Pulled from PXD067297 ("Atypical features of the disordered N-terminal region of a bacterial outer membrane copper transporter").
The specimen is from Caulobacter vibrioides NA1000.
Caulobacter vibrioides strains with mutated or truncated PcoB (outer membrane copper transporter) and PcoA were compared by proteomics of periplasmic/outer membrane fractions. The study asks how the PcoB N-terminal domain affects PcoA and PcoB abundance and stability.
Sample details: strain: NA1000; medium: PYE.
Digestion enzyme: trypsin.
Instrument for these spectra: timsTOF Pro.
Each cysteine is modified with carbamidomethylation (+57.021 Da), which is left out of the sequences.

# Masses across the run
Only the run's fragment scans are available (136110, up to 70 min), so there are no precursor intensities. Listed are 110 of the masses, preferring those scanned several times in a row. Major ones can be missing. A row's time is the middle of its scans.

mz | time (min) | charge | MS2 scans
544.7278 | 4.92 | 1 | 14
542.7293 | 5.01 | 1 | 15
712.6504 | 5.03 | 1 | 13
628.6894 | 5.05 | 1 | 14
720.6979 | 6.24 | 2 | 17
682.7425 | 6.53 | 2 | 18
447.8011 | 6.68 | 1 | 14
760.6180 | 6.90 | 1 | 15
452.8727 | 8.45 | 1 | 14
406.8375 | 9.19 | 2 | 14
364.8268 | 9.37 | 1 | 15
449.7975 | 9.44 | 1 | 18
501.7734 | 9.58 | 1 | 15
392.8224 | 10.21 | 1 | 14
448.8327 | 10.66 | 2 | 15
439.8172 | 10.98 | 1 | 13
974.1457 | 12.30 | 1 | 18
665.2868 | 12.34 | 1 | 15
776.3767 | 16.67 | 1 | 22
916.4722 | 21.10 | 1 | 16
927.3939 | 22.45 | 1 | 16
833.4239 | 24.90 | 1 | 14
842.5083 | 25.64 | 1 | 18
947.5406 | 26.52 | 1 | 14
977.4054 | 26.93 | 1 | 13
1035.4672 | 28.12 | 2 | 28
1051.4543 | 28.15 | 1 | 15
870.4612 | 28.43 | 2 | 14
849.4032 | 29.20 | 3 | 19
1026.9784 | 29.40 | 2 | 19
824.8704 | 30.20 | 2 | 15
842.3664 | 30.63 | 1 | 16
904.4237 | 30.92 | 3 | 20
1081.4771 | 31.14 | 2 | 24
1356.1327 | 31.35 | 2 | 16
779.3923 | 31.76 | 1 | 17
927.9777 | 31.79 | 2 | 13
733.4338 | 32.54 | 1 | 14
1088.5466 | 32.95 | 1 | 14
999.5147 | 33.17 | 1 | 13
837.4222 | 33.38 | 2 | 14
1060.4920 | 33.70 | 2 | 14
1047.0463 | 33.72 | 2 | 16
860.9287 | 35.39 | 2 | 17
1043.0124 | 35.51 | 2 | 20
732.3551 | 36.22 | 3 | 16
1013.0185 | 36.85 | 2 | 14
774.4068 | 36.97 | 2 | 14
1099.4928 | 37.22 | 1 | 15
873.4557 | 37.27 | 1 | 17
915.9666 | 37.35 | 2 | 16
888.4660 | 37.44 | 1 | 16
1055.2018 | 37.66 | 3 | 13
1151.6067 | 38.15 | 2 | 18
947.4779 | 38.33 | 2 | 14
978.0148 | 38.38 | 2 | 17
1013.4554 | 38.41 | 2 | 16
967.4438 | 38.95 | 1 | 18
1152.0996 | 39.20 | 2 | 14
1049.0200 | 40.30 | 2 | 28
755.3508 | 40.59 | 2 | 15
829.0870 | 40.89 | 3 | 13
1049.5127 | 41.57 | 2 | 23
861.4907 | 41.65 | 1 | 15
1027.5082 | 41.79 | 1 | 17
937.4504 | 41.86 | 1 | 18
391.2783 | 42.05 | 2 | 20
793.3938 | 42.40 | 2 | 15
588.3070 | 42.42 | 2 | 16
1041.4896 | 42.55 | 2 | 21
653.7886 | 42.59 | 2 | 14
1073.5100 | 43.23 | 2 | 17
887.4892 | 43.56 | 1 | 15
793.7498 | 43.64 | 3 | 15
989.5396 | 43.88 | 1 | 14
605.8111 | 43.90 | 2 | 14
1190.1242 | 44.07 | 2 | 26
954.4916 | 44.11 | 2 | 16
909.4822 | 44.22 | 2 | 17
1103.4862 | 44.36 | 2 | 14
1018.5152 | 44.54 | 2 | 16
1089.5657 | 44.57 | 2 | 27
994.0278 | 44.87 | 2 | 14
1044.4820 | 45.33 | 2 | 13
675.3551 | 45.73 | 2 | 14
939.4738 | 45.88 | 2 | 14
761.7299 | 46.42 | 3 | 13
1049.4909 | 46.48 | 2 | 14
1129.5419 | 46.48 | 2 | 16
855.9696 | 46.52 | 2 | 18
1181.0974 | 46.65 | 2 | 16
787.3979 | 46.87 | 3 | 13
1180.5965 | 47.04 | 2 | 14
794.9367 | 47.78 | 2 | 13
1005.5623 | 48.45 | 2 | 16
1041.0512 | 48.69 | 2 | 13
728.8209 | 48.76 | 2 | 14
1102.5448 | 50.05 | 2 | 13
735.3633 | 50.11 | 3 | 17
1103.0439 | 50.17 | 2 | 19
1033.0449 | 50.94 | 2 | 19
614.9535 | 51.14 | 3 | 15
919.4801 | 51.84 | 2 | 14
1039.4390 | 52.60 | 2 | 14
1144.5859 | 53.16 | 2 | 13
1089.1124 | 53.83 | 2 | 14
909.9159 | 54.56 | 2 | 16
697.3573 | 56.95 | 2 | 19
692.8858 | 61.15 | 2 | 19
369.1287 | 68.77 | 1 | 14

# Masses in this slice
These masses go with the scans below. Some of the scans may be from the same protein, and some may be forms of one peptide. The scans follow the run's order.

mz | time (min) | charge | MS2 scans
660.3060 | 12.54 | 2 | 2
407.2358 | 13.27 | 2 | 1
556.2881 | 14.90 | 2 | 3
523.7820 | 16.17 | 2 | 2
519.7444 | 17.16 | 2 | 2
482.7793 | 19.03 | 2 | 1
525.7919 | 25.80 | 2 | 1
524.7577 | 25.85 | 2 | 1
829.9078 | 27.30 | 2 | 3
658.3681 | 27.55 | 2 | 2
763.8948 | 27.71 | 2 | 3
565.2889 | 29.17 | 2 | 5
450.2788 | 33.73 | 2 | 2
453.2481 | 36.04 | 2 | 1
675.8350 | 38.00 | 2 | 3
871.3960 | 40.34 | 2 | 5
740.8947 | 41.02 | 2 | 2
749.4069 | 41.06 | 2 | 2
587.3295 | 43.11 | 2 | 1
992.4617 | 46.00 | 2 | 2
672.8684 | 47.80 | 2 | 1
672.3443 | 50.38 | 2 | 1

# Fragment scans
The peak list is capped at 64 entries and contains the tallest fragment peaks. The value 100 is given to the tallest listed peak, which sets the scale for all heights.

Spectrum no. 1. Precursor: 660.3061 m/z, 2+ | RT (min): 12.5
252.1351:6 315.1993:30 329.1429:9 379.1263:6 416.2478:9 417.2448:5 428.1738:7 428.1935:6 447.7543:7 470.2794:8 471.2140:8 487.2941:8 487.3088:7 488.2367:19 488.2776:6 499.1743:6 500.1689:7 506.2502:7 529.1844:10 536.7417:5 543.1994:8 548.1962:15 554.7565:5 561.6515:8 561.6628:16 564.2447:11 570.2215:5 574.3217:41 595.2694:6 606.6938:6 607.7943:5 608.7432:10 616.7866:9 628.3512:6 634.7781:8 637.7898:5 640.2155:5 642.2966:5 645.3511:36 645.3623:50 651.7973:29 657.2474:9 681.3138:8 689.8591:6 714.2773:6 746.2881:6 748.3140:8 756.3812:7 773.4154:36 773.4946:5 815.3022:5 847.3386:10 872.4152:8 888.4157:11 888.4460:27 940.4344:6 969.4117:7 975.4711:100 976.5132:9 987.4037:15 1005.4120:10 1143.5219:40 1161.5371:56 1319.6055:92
Marked peaks: 315.1993 (y3); 416.2478 (y4); 487.2941 (y5); 574.3217 (y6); 645.3511 (y7); 773.4154 (y8); 888.4460 (y9); 975.4711 (y10); 488.2367 (y10(2+)); 1161.5371 (y12); 616.7866 (y13(2+)); 746.2881 (b8); 1005.4120 (b11); 756.3812 (y8-NH3); 1143.5219 (y12-H2O); 607.7943 (y13-H2O(2+)); 529.1844 (b6-H2O); 657.2474 (b7-H2O); 815.3022 (b9-H2O); 987.4037 (b11-H2O); 651.7973 (parent-NH3(2+)); 1319.6055 (parent)
Sequence: SAGESDQASATPAK
Match probability: 0.99

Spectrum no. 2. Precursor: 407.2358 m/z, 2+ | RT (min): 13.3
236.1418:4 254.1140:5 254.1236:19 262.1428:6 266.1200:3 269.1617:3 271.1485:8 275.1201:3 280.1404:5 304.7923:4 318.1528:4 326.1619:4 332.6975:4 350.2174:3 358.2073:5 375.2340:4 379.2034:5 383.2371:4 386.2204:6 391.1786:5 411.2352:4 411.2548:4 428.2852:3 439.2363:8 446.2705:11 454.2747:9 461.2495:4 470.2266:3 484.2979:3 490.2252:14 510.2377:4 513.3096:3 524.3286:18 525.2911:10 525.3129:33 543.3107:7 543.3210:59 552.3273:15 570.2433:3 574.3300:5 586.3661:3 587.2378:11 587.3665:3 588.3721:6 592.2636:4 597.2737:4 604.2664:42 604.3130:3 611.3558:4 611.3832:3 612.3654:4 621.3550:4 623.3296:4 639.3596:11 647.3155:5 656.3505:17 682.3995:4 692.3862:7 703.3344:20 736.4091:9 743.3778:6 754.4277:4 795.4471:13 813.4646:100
Marked peaks: 375.2340 (y3); 446.2705 (y4); 543.3210 (y5); 350.2174 (y6(2+)); 271.1485 (b2); 439.2363 (b4); 552.3273 (b5); 639.3596 (b6); 358.2073 (y3-NH3); 525.3129 (y5-H2O); 682.3995 (y6-NH3); 254.1236 (b2-NH3); 621.3550 (b6-H2O); 524.3286 (a5); 611.3558 (a6); 813.4646 (parent)
Sequence: NRPALSR
Match probability: 0.99

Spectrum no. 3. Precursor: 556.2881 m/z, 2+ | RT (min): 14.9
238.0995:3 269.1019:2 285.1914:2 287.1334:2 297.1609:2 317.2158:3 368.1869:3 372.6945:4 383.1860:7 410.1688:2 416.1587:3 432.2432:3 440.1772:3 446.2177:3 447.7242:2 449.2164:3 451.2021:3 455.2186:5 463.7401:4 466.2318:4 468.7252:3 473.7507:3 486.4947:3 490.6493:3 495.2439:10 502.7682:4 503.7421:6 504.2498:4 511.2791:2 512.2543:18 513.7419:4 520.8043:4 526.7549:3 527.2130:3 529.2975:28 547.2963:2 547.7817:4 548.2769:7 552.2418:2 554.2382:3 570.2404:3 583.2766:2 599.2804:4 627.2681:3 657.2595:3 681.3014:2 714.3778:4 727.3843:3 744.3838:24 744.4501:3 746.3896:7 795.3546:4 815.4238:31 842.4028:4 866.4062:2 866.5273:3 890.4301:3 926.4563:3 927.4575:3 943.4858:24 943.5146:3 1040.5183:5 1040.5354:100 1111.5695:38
Marked peaks: 317.2158 (y3); 432.2432 (y4); 529.2975 (y5); 744.3838 (y7); 372.6945 (y7(2+)); 815.4238 (y8); 943.4858 (y9); 1040.5354 (y10); 297.1609 (b3); 368.1869 (b4); 455.2186 (b5); 583.2766 (b6); 795.3546 (b8); 866.4062 (b9); 511.2791 (y5-H2O); 926.4563 (y9-NH3); 463.7401 (y9-NH3(2+)); 512.2543 (y10-NH3(2+)); 547.2963 (parent-H2O(2+)); 547.7817 (parent-NH3(2+)); 1111.5695 (parent); 287.1334 (internal-QAS); 927.4575 (y9-NH3 13C)
Sequence: APQASQPDAVK
Match probability: 0.99

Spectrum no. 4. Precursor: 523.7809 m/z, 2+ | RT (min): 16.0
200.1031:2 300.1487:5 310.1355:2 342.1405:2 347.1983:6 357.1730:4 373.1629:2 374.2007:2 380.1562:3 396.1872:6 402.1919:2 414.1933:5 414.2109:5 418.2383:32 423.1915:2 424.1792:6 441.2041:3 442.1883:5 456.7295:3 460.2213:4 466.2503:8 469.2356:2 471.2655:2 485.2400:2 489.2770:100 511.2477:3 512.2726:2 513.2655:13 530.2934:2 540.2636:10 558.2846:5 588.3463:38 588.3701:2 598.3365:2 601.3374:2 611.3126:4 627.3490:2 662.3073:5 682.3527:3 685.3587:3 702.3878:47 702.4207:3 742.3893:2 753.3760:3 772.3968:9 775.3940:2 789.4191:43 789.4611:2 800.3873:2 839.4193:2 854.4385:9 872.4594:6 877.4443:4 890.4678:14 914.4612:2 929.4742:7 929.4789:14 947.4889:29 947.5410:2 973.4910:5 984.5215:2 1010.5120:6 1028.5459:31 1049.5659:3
Marked peaks: 418.2383 (y4); 489.2770 (y5); 588.3463 (y6); 702.3878 (y7); 789.4191 (y8); 890.4678 (y9); 947.4889 (y10); 558.2846 (b6); 471.2655 (y5-H2O); 685.3587 (y7-NH3); 772.3968 (y8-NH3); 929.4789 (y10-H2O); 441.2041 (b5-H2O); 442.1883 (b5-NH3); 611.3126 (b7-H2O); 682.3527 (b8-H2O); 854.4385 (b10-H2O); 530.2934 (a6)
Sequence: VGTSNVAATAR
Match probability: 0.99

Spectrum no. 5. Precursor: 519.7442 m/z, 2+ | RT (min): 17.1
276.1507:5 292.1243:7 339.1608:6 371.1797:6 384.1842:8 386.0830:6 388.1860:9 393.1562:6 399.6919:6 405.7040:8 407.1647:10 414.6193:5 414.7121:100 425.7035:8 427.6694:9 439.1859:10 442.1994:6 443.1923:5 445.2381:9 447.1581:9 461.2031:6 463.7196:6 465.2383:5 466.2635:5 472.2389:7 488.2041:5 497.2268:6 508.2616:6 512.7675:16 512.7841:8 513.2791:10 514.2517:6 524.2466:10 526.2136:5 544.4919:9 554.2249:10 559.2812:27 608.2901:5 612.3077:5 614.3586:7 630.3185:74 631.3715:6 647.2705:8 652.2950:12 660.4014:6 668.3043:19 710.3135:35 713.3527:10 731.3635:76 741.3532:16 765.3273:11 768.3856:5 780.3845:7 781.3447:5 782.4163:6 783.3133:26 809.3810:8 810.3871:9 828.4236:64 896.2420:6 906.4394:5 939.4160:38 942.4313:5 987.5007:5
Marked peaks: 668.3043 (y7); 783.3133 (y8); 939.4160 (y10); 809.3810 (b8); 906.4394 (b9); 765.3273 (y8-H2O); 461.2031 (y10-H2O(2+))
Sequence: VGVDATHEPGG
Match probability: 0.75

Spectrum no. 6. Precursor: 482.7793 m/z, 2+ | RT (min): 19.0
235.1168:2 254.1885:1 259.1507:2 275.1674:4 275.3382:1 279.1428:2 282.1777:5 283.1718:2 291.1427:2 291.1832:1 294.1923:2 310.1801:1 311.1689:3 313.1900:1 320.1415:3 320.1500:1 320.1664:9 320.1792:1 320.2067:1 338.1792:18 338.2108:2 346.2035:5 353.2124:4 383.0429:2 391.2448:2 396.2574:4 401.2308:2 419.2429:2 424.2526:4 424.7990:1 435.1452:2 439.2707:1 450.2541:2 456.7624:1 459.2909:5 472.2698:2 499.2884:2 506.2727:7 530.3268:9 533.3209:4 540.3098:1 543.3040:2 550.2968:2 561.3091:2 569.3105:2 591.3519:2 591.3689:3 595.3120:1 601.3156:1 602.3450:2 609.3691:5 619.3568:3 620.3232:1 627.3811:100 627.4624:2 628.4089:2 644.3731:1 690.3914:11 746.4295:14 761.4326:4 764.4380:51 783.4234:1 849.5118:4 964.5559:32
Marked peaks: 275.1674 (y3); 346.2035 (y4); 459.2909 (y5); 530.3268 (y6); 627.3811 (y7); 764.4380 (y8); 439.2707 (y9(2+)); 338.1792 (b3); 506.2727 (b5); 619.3568 (b6); 310.1801 (b6(2+)); 690.3914 (b7); 761.4326 (b8); 320.1664 (b3-H2O); 964.5559 (parent); 235.1168 (internal-HP); 282.1777 (internal-PAL); 424.2526 (internal-PALAA)
Sequence: SLHPALAAGK
Match probability: 0.99

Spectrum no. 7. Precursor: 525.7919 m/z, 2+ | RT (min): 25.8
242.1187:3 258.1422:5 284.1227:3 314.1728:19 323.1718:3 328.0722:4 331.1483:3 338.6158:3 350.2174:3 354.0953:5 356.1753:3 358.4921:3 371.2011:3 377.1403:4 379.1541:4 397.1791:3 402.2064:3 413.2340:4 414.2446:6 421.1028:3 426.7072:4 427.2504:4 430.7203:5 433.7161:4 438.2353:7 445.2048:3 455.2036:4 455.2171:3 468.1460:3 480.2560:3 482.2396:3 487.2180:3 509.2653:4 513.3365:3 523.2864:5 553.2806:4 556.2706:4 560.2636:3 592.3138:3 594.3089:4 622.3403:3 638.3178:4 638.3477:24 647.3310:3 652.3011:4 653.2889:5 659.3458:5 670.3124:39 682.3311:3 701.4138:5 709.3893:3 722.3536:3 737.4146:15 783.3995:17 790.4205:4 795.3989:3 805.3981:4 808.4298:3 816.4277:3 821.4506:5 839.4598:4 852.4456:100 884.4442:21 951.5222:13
Marked peaks: 438.2353 (y3); 638.3477 (y5); 737.4146 (y6); 852.4456 (y7); 951.5222 (y8); 314.1728 (b3); 413.2340 (b4); 258.1422 (y2-NH3)
Sequence: VVDVISYQK
Match probability: 0.99

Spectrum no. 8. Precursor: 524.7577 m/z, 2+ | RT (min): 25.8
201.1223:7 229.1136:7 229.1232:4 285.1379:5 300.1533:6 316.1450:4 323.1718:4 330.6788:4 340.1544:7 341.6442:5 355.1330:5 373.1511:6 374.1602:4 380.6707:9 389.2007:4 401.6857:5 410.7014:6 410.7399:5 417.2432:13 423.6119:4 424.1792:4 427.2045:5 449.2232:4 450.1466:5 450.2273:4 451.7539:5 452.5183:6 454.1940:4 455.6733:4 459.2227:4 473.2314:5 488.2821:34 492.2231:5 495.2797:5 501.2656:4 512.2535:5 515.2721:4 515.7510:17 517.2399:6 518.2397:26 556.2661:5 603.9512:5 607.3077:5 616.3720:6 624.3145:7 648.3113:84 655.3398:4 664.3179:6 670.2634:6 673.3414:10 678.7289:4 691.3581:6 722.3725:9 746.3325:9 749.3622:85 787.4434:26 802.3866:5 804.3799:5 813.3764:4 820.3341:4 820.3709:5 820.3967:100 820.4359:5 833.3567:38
Marked peaks: 417.2432 (y3); 488.2821 (y4); 648.3113 (y5); 749.3622 (y6); 820.3967 (y7); 410.7014 (y7(2+)); 300.1533 (b3); 316.1450 (y5-NH3(2+)); 802.3866 (y7-H2O); 201.1223 (a2); 515.7510 (parent-H2O(2+))
Sequence: DLATCALRE
Match probability: 0.50
Lower-ranked matches: DIATCALRE 0.50
The sequence fits with Ile and with Leu.

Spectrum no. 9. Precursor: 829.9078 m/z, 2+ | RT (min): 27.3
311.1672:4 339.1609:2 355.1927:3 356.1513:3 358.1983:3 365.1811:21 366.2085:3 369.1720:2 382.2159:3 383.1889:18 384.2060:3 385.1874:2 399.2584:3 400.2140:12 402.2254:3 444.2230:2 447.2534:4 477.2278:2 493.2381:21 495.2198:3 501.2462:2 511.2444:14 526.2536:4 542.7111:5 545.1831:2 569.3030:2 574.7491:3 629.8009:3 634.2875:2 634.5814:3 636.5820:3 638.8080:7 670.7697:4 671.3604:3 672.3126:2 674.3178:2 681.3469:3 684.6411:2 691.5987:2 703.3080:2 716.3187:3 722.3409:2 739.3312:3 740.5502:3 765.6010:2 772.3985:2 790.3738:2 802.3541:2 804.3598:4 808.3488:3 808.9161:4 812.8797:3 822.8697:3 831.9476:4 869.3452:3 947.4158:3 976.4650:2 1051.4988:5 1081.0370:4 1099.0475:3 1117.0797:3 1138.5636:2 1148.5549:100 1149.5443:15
Marked peaks: 447.2534 (y4); 681.3469 (y6); 1051.4988 (y10); 526.2536 (y10(2+)); 1148.5549 (y11); 638.8080 (y12(2+)); 383.1889 (b4); 511.2444 (b5); 629.8009 (y12-H2O(2+)); 365.1811 (b4-H2O); 493.2381 (b5-H2O); 355.1927 (a4); 400.2140 (internal-GITQ)
Sequence: (pyro)-QGITQPPGDTAYNVSK
Match probability: 0.90

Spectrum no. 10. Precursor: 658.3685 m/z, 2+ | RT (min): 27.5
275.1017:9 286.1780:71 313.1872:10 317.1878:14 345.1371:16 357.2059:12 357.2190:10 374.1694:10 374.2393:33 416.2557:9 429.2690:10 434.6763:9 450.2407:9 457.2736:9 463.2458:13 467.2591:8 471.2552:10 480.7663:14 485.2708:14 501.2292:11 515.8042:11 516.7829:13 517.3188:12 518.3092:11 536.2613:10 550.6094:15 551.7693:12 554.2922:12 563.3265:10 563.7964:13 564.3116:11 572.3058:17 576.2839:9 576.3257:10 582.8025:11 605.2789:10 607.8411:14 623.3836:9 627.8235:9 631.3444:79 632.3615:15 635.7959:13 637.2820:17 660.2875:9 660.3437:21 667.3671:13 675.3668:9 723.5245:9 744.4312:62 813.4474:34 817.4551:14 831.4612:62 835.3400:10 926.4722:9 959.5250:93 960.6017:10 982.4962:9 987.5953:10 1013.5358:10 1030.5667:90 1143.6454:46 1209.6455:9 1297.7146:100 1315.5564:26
Marked peaks: 317.1878 (y3); 416.2557 (y4); 517.3188 (y5); 631.3444 (y6); 744.4312 (y7); 831.4612 (y8); 959.5250 (y9); 1030.5667 (y10); 1143.6454 (y11); 607.8411 (y12(2+)); 286.1780 (b3); 357.2190 (b4); 485.2708 (b5); 572.3058 (b6); 813.4474 (y8-H2O); 471.2552 (y9-H2O(2+)); 1013.5358 (y10-NH3); 563.3265 (y11-H2O(2+)); 467.2591 (b5-H2O); 554.2922 (b6-H2O); 667.3671 (b7-H2O); 457.2736 (a5); 313.1872 (internal-LAQ)
Sequence: TALAQSINTVAAR
Match probability: 0.99

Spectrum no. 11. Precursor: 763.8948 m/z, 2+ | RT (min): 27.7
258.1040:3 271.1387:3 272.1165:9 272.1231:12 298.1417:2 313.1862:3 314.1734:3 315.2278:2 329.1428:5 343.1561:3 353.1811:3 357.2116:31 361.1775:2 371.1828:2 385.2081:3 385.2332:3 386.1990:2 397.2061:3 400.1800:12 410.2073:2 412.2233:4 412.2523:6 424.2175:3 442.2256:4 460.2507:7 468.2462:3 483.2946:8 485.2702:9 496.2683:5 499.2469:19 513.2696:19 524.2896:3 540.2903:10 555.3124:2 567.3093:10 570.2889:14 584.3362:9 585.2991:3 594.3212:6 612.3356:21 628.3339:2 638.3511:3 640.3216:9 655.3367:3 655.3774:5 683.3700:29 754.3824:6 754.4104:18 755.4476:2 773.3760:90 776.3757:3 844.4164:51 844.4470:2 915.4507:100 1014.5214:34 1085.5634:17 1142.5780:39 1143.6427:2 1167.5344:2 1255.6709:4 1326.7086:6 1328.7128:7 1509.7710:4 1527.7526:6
Marked peaks: 361.1775 (y3); 460.2507 (y4); 773.3760 (y7); 844.4164 (y8); 915.4507 (y9); 1014.5214 (y10); 1085.5634 (y11); 1142.5780 (y12); 1255.6709 (y13); 628.3339 (y13(2+)); 1326.7086 (y14); 272.1231 (b3); 385.2081 (b4); 442.2256 (b5); 513.2696 (b6); 612.3356 (b7); 683.3700 (b8); 754.4104 (b9); 499.2469 (y10-NH3(2+)); 655.3367 (y14-NH3(2+)); 424.2175 (b5-H2O); 594.3212 (b7-H2O); 357.2116 (a4); 485.2702 (a6); 584.3362 (a7); 655.3774 (a8); 313.1862 (internal-AIGA); 314.1734 (internal-EAI)
Sequence: AEAIGAVAAPTDVADR
Match probability: 0.99

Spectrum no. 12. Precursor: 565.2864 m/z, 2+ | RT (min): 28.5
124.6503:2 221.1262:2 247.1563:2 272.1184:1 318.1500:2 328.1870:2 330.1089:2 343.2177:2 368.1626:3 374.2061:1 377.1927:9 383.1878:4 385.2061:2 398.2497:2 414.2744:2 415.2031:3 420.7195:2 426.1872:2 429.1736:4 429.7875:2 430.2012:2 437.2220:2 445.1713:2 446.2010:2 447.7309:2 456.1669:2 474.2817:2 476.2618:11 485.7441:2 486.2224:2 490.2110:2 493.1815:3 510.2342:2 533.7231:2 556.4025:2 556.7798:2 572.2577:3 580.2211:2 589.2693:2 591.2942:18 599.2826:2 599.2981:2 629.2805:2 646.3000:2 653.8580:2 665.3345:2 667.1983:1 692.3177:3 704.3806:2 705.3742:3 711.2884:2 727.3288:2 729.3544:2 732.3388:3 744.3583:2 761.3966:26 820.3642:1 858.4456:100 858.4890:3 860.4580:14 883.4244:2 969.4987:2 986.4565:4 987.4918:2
Marked peaks: 377.1927 (y3); 476.2618 (y4); 591.2942 (y5); 704.3806 (y6); 761.3966 (y7); 858.4456 (y8); 987.4918 (y9); 744.3583 (y7-NH3); 420.7195 (y8-H2O(2+)); 969.4987 (y9-H2O); 485.7441 (y9-NH3(2+)); 556.7798 (parent-NH3(2+)); 328.1870 (internal-LDV); 385.2061 (internal-GLDV)
Sequence: AAEPGLDVMAR
Match probability: 0.99

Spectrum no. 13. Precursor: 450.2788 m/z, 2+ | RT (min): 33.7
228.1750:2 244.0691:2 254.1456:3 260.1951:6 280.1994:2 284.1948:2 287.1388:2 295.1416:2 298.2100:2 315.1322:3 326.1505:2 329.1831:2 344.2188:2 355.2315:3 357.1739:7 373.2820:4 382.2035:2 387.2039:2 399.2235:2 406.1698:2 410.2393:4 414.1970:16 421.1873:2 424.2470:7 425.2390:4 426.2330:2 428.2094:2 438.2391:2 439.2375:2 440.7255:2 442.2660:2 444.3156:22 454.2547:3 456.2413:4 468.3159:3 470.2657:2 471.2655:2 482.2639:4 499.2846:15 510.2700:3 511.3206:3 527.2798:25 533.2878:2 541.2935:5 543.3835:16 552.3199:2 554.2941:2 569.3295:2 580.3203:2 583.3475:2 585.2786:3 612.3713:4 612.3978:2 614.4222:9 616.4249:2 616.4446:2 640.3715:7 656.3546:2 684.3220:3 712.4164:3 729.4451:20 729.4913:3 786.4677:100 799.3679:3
Marked peaks: 260.1951 (y2); 373.2820 (y3); 444.3156 (y4); 543.3835 (y5); 614.4222 (y6); 729.4451 (y7); 786.4677 (y8); 357.1739 (b4); 456.2413 (b5); 527.2798 (b6); 640.3715 (b7); 712.4164 (y7-NH3); 329.1831 (a4); 499.2846 (a6); 612.3713 (a7); 284.1948 (internal-VAL); 298.2100 (internal-ALL); 355.2315 (internal-AVAL)
Sequence: IGDAVALLK
Match probability: 0.99

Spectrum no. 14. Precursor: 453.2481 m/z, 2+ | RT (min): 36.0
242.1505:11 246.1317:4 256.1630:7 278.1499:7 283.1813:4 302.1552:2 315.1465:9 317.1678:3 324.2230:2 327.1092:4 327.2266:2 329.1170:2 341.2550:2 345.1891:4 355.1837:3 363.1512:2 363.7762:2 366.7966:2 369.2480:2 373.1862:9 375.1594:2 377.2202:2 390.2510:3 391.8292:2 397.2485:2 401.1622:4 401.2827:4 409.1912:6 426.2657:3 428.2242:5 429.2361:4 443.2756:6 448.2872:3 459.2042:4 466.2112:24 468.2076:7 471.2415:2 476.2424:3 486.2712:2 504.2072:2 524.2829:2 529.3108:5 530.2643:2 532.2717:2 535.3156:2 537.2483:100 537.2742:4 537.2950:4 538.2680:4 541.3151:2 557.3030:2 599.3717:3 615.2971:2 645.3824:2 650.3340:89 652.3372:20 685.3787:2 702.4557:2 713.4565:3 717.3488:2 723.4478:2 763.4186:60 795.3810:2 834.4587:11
Marked peaks: 278.1499 (y2); 409.1912 (y3); 466.2112 (y4); 537.2483 (y5); 650.3340 (y6); 763.4186 (y7); 834.4587 (y8); 256.1630 (b3); 369.2480 (b4); 341.2550 (a4); 242.1505 (internal-LAG); 373.1862 (internal-LAGM)
Sequence: AALLAGMMK
Match probability: 0.99

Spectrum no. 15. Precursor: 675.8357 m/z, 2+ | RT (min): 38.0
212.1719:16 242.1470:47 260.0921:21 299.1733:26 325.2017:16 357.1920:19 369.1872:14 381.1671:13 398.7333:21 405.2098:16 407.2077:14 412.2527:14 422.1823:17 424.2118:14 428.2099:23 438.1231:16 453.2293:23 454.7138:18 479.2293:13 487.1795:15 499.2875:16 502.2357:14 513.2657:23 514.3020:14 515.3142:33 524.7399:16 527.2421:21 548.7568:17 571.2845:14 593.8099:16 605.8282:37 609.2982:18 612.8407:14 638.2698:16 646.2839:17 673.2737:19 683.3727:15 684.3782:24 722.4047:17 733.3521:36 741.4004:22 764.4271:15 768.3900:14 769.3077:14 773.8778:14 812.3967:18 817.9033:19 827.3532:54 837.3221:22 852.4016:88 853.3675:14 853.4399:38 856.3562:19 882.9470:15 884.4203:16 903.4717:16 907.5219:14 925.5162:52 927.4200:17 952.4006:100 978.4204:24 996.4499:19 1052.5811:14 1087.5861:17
Marked peaks: 852.4016 (y7); 996.4499 (y9); 242.1470 (b3); 412.2527 (b5); 499.2875 (b6); 683.3727 (b8); 1087.5861 (b11); 978.4204 (y9-H2O)
Sequence: AAVIGSPSLQYMN
Match probability: 0.99

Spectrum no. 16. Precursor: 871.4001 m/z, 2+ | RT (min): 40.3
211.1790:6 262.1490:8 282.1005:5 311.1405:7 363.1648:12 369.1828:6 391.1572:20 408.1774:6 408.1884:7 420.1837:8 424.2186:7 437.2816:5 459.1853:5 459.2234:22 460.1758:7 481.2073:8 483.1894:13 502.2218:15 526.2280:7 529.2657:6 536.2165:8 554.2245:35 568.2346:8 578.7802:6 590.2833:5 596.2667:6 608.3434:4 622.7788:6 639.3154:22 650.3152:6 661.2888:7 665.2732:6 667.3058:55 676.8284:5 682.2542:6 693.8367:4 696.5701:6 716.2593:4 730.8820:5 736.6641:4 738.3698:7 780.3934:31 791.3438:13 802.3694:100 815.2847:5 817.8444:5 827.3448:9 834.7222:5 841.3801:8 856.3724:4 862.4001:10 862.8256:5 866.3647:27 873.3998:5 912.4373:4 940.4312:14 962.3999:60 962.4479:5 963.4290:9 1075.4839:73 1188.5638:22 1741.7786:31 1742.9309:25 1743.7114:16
Marked peaks: 262.1490 (y2); 590.2833 (y5); 802.3694 (y7); 962.3999 (y8); 1075.4839 (y9); 1188.5638 (y10); 391.1572 (b4); 554.2245 (b5); 667.3058 (b6); 780.3934 (b7); 940.4312 (b8); 459.2234 (y4-NH3); 536.2165 (b5-H2O); 363.1648 (a4); 526.2280 (a5); 639.3154 (a6); 862.4001 (parent-H2O(2+)); 1741.7786 (parent); 311.1405 (internal-FY); 483.1894 (internal-GDFY)
Sequence: AGDFYILCPDNDVSR
Match probability: 0.99

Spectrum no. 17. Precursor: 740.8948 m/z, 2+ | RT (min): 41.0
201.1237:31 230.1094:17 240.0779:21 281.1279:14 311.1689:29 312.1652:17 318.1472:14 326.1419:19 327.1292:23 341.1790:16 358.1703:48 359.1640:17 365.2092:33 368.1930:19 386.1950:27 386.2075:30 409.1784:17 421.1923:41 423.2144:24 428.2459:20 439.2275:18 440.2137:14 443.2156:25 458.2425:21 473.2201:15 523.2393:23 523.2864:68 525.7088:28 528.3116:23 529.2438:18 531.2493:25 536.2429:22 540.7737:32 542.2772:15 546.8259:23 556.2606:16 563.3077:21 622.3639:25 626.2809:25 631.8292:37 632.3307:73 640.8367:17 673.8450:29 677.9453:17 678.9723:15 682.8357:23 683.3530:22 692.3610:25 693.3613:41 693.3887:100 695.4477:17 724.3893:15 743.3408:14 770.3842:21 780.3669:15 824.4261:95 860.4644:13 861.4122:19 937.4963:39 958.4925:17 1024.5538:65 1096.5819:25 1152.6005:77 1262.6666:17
Marked peaks: 523.2864 (y5); 622.3639 (y6); 693.3887 (y7); 824.4261 (y8); 1024.5538 (y10); 1152.6005 (y12); 640.8367 (y13(2+)); 201.1237 (b2); 386.2075 (b4); 958.4925 (b10); 1262.6666 (y13-H2O); 631.8292 (y13-H2O(2+)); 632.3307 (y13-NH3(2+)); 682.8357 (y14-NH3(2+)); 311.1689 (b3-H2O); 368.1930 (b4-H2O); 439.2275 (b5-H2O); 440.2137 (b5-NH3); 770.3842 (b8-H2O); 358.1703 (internal-TQGA)
Sequence: VTQGASLMAVSAFAK
Match probability: 0.99

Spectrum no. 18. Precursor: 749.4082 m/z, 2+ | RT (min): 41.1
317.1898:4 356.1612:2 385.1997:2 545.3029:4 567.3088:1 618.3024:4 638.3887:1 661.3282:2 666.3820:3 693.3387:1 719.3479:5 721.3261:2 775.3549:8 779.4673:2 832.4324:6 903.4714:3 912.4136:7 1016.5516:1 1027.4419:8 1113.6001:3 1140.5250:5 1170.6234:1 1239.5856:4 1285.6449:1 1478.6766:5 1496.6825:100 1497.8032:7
Marked peaks: 618.3024 (y5); 719.3479 (y6); 832.4324 (y7); 903.4714 (y8); 1016.5516 (y9); 1113.6001 (y10); 1170.6234 (y11); 1285.6449 (y12); 666.3820 (b7); 779.4673 (b8); 638.3887 (a7); 1497.8032 (parent)
Sequence: LVDGPLALTPCVSR
Match probability: 0.99

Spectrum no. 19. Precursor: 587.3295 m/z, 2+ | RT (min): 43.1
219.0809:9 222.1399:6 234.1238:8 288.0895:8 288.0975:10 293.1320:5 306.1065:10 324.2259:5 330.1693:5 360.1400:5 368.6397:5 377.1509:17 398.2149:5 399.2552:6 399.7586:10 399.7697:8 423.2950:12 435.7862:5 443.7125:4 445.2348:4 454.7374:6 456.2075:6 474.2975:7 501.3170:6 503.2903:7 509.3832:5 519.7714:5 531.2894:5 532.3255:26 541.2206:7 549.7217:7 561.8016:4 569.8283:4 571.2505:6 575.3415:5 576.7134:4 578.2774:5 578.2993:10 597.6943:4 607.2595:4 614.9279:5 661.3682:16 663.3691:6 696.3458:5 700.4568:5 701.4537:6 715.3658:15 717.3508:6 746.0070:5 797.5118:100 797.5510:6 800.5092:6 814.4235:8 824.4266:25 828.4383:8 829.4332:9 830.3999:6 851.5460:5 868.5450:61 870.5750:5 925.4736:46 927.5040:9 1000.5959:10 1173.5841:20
Marked peaks: 474.2975 (y4); 700.4568 (y6); 797.5118 (y7); 399.2552 (y7(2+)); 868.5450 (y8); 306.1065 (b3); 377.1509 (b4); 288.0975 (b3-H2O); 324.2259 (internal-PLI); 423.2950 (internal-PLIV)
Sequence: SSMAPLIVLDK
Match probability: 0.90

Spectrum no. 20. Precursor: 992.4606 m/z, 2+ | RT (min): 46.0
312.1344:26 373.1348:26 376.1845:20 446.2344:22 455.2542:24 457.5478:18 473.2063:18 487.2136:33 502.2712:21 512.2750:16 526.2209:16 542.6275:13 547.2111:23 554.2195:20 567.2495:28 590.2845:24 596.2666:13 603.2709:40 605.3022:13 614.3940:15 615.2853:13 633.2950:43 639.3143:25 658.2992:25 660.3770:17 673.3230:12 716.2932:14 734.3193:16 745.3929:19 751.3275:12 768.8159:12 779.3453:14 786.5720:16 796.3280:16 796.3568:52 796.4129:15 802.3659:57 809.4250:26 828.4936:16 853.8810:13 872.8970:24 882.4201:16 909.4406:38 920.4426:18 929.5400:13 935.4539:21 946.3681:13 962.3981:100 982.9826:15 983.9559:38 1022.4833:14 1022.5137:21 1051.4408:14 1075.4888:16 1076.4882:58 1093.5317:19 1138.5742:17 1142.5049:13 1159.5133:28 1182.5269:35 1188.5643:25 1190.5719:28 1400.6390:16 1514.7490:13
Against scan 16, the neutral mass is about 242.12 Da heavier. Recurring here: scan 16's y5, y7, y8, y9 and y10. Shifted by that mass: scan 16's b5 to 796.3568 (b7 here), b6 to 909.4406 (b8 here), b7 to 1022.5137 (b9 here), b8 to 1182.5269 (b10 here).
Marked peaks: 590.2845 (y5); 802.3659 (y7); 962.3981 (y8); 1075.4888 (y9); 1188.5643 (y10); 633.2950 (b6); 796.3568 (b7); 909.4406 (b8); 1022.5137 (b9); 1182.5269 (b10); 615.2853 (b6-H2O); 983.9559 (parent-NH3(2+)); 373.1348 (internal-EAGD)
Sequence: IEAGDFYILCPDNDVSR
Match probability: 0.90

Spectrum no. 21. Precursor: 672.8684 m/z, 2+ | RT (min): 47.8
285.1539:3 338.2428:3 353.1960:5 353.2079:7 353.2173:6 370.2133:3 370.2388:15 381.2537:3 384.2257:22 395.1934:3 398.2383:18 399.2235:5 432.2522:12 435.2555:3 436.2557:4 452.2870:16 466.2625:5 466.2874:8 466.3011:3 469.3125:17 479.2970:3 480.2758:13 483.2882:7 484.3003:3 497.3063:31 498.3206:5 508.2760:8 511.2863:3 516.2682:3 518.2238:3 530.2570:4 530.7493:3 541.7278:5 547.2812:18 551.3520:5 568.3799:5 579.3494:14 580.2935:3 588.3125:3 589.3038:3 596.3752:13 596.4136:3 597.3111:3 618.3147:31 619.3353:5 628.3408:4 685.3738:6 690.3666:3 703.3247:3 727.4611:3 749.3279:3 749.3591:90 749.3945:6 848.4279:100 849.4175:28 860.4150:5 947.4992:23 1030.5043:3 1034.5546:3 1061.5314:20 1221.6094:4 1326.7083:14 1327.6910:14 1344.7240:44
Marked peaks: 432.2522 (y4); 547.2812 (y5); 618.3147 (y6); 749.3591 (y7); 848.4279 (y8); 947.4992 (y9); 1061.5314 (y10); 398.2383 (b4); 497.3063 (b5); 596.3752 (b6); 530.2570 (y5-NH3); 479.2970 (b5-H2O); 480.2758 (b5-NH3); 579.3494 (b6-NH3); 469.3125 (a5); 568.3799 (a6); 1344.7240 (parent); 285.1539 (internal-GLN); 384.2257 (internal-GLNV)
Sequence: LGLNVVMADVTGR
Match probability: 0.99

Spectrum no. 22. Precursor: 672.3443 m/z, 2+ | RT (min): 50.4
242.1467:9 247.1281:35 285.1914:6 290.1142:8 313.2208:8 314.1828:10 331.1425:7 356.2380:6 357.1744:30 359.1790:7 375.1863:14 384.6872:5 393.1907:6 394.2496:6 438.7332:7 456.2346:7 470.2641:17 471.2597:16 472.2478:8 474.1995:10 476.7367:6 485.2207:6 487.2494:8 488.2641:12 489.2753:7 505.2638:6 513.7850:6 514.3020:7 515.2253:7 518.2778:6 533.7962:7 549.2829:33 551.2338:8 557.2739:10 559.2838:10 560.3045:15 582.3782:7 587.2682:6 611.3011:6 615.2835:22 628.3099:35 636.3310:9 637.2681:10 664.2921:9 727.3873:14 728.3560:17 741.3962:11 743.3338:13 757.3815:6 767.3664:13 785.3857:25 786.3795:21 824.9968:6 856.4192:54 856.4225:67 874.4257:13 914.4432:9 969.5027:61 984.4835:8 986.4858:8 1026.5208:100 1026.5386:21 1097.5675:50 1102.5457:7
Marked peaks: 247.1281 (y2); 375.1863 (y4); 488.2641 (y5); 874.4257 (y9); 1102.5457 (y11); 242.1467 (b2); 470.2641 (b4); 785.3857 (b7); 856.4225 (b8); 969.5027 (b9); 1026.5208 (b10); 1097.5675 (b11); 357.1744 (y4-H2O); 636.3310 (b6-H2O); 767.3664 (b7-H2O); 290.1142 (internal-SMA); 557.2739 (internal-PSMALG)
Sequence: IQLDPSMALGAVE
Match probability: 0.99

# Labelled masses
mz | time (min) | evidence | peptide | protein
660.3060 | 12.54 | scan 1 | SAGESDQASATPAK | argJ
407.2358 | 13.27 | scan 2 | NRPALSR | Short chain dehydrogenase (A0A0H3CG21)
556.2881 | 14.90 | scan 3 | APQASQPDAVK | Glutathione hydrolase proenzyme (A0A0H3C5S0)
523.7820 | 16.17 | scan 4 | VGTSNVAATAR | pbpX
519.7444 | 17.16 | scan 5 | VGVDATHEPGG (uncertain) | Glutathione hydrolase proenzyme (A0A0H3C5S0), if the peptide is right
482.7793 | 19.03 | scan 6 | SLHPALAAGK | Short chain dehydrogenase (A0A0H3CG21)
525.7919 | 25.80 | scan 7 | VVDVISYQK | hfaB
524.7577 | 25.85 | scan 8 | DLATCALRE (I or L uncertain) | Rrf2 family protein (A0A0H3CAI9)
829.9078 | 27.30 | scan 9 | (pyro)-QGITQPPGDTAYNVSK | Short chain dehydrogenase (A0A0H3CG21)
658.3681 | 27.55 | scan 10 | TALAQSINTVAAR | pbpX
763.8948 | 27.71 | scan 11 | AEAIGAVAAPTDVADR | Short chain dehydrogenase (A0A0H3CG21)
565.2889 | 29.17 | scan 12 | AAEPGLDVMAR | PaaI-family thioesterase (A0A0H3CE86)
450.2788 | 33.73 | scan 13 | IGDAVALLK | PaaI-family thioesterase (A0A0H3CE86)
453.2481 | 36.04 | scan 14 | AALLAGMMK | pbpX
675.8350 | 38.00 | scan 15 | AAVIGSPSLQYMN | pbpX
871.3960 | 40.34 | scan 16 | AGDFYILCPDNDVSR | Short chain dehydrogenase (A0A0H3CG21)
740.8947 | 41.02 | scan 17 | VTQGASLMAVSAFAK | hfaB
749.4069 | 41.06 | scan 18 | LVDGPLALTPCVSR | Rrf2 family protein (A0A0H3CAI9)
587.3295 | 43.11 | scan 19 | SSMAPLIVLDK | Glutathione hydrolase proenzyme (A0A0H3C5S0)
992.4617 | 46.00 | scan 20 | IEAGDFYILCPDNDVSR | Short chain dehydrogenase (A0A0H3CG21)
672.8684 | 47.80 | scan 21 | LGLNVVMADVTGR | Short chain dehydrogenase (A0A0H3CG21)
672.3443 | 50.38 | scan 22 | IQLDPSMALGAVE | pbpX

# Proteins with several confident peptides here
- Scans 2, 6, 9, 11, 16, 20 and 21: 7 peptides of Short chain dehydrogenase (CCNA_03799, A0A0H3CG21). These scans cover residues 30-39, 61-73, 79-94, 171-186, 248-264 and 281-287 of its 307 residues.
- Scans 3 and 19: 2 peptides of Glutathione hydrolase proenzyme (CCNA_00565, A0A0H3C5S0). These scans cover residues 195-205 and 462-472 of its 580 residues. Scan 5 may belong here too.
- Scans 4, 10, 14, 15 and 22: 5 peptides of Multimodular transpeptidase-transglycosylase PbpX (pbpX, A0A0H3C6C5). These scans cover residues 211-219, 414-426, 431-441, 449-461 and 508-520 of its 653 residues.
- Scans 7 and 17: 2 peptides of Putative transcription activator protein HfaB (hfaB, P27343). These scans cover residues 91-105 and 215-223 of its 337 residues.
- Scans 8 and 18: 2 peptides of Rrf2 family protein (CCNA_02708, A0A0H3CAI9). These scans cover residues 79-92 and 103-111 of its 143 residues.
- Scans 12 and 13: 2 peptides of PaaI-family thioesterase (CCNA_03760, A0A0H3CE86). These scans cover residues 31-39 and 94-104 of its 166 residues.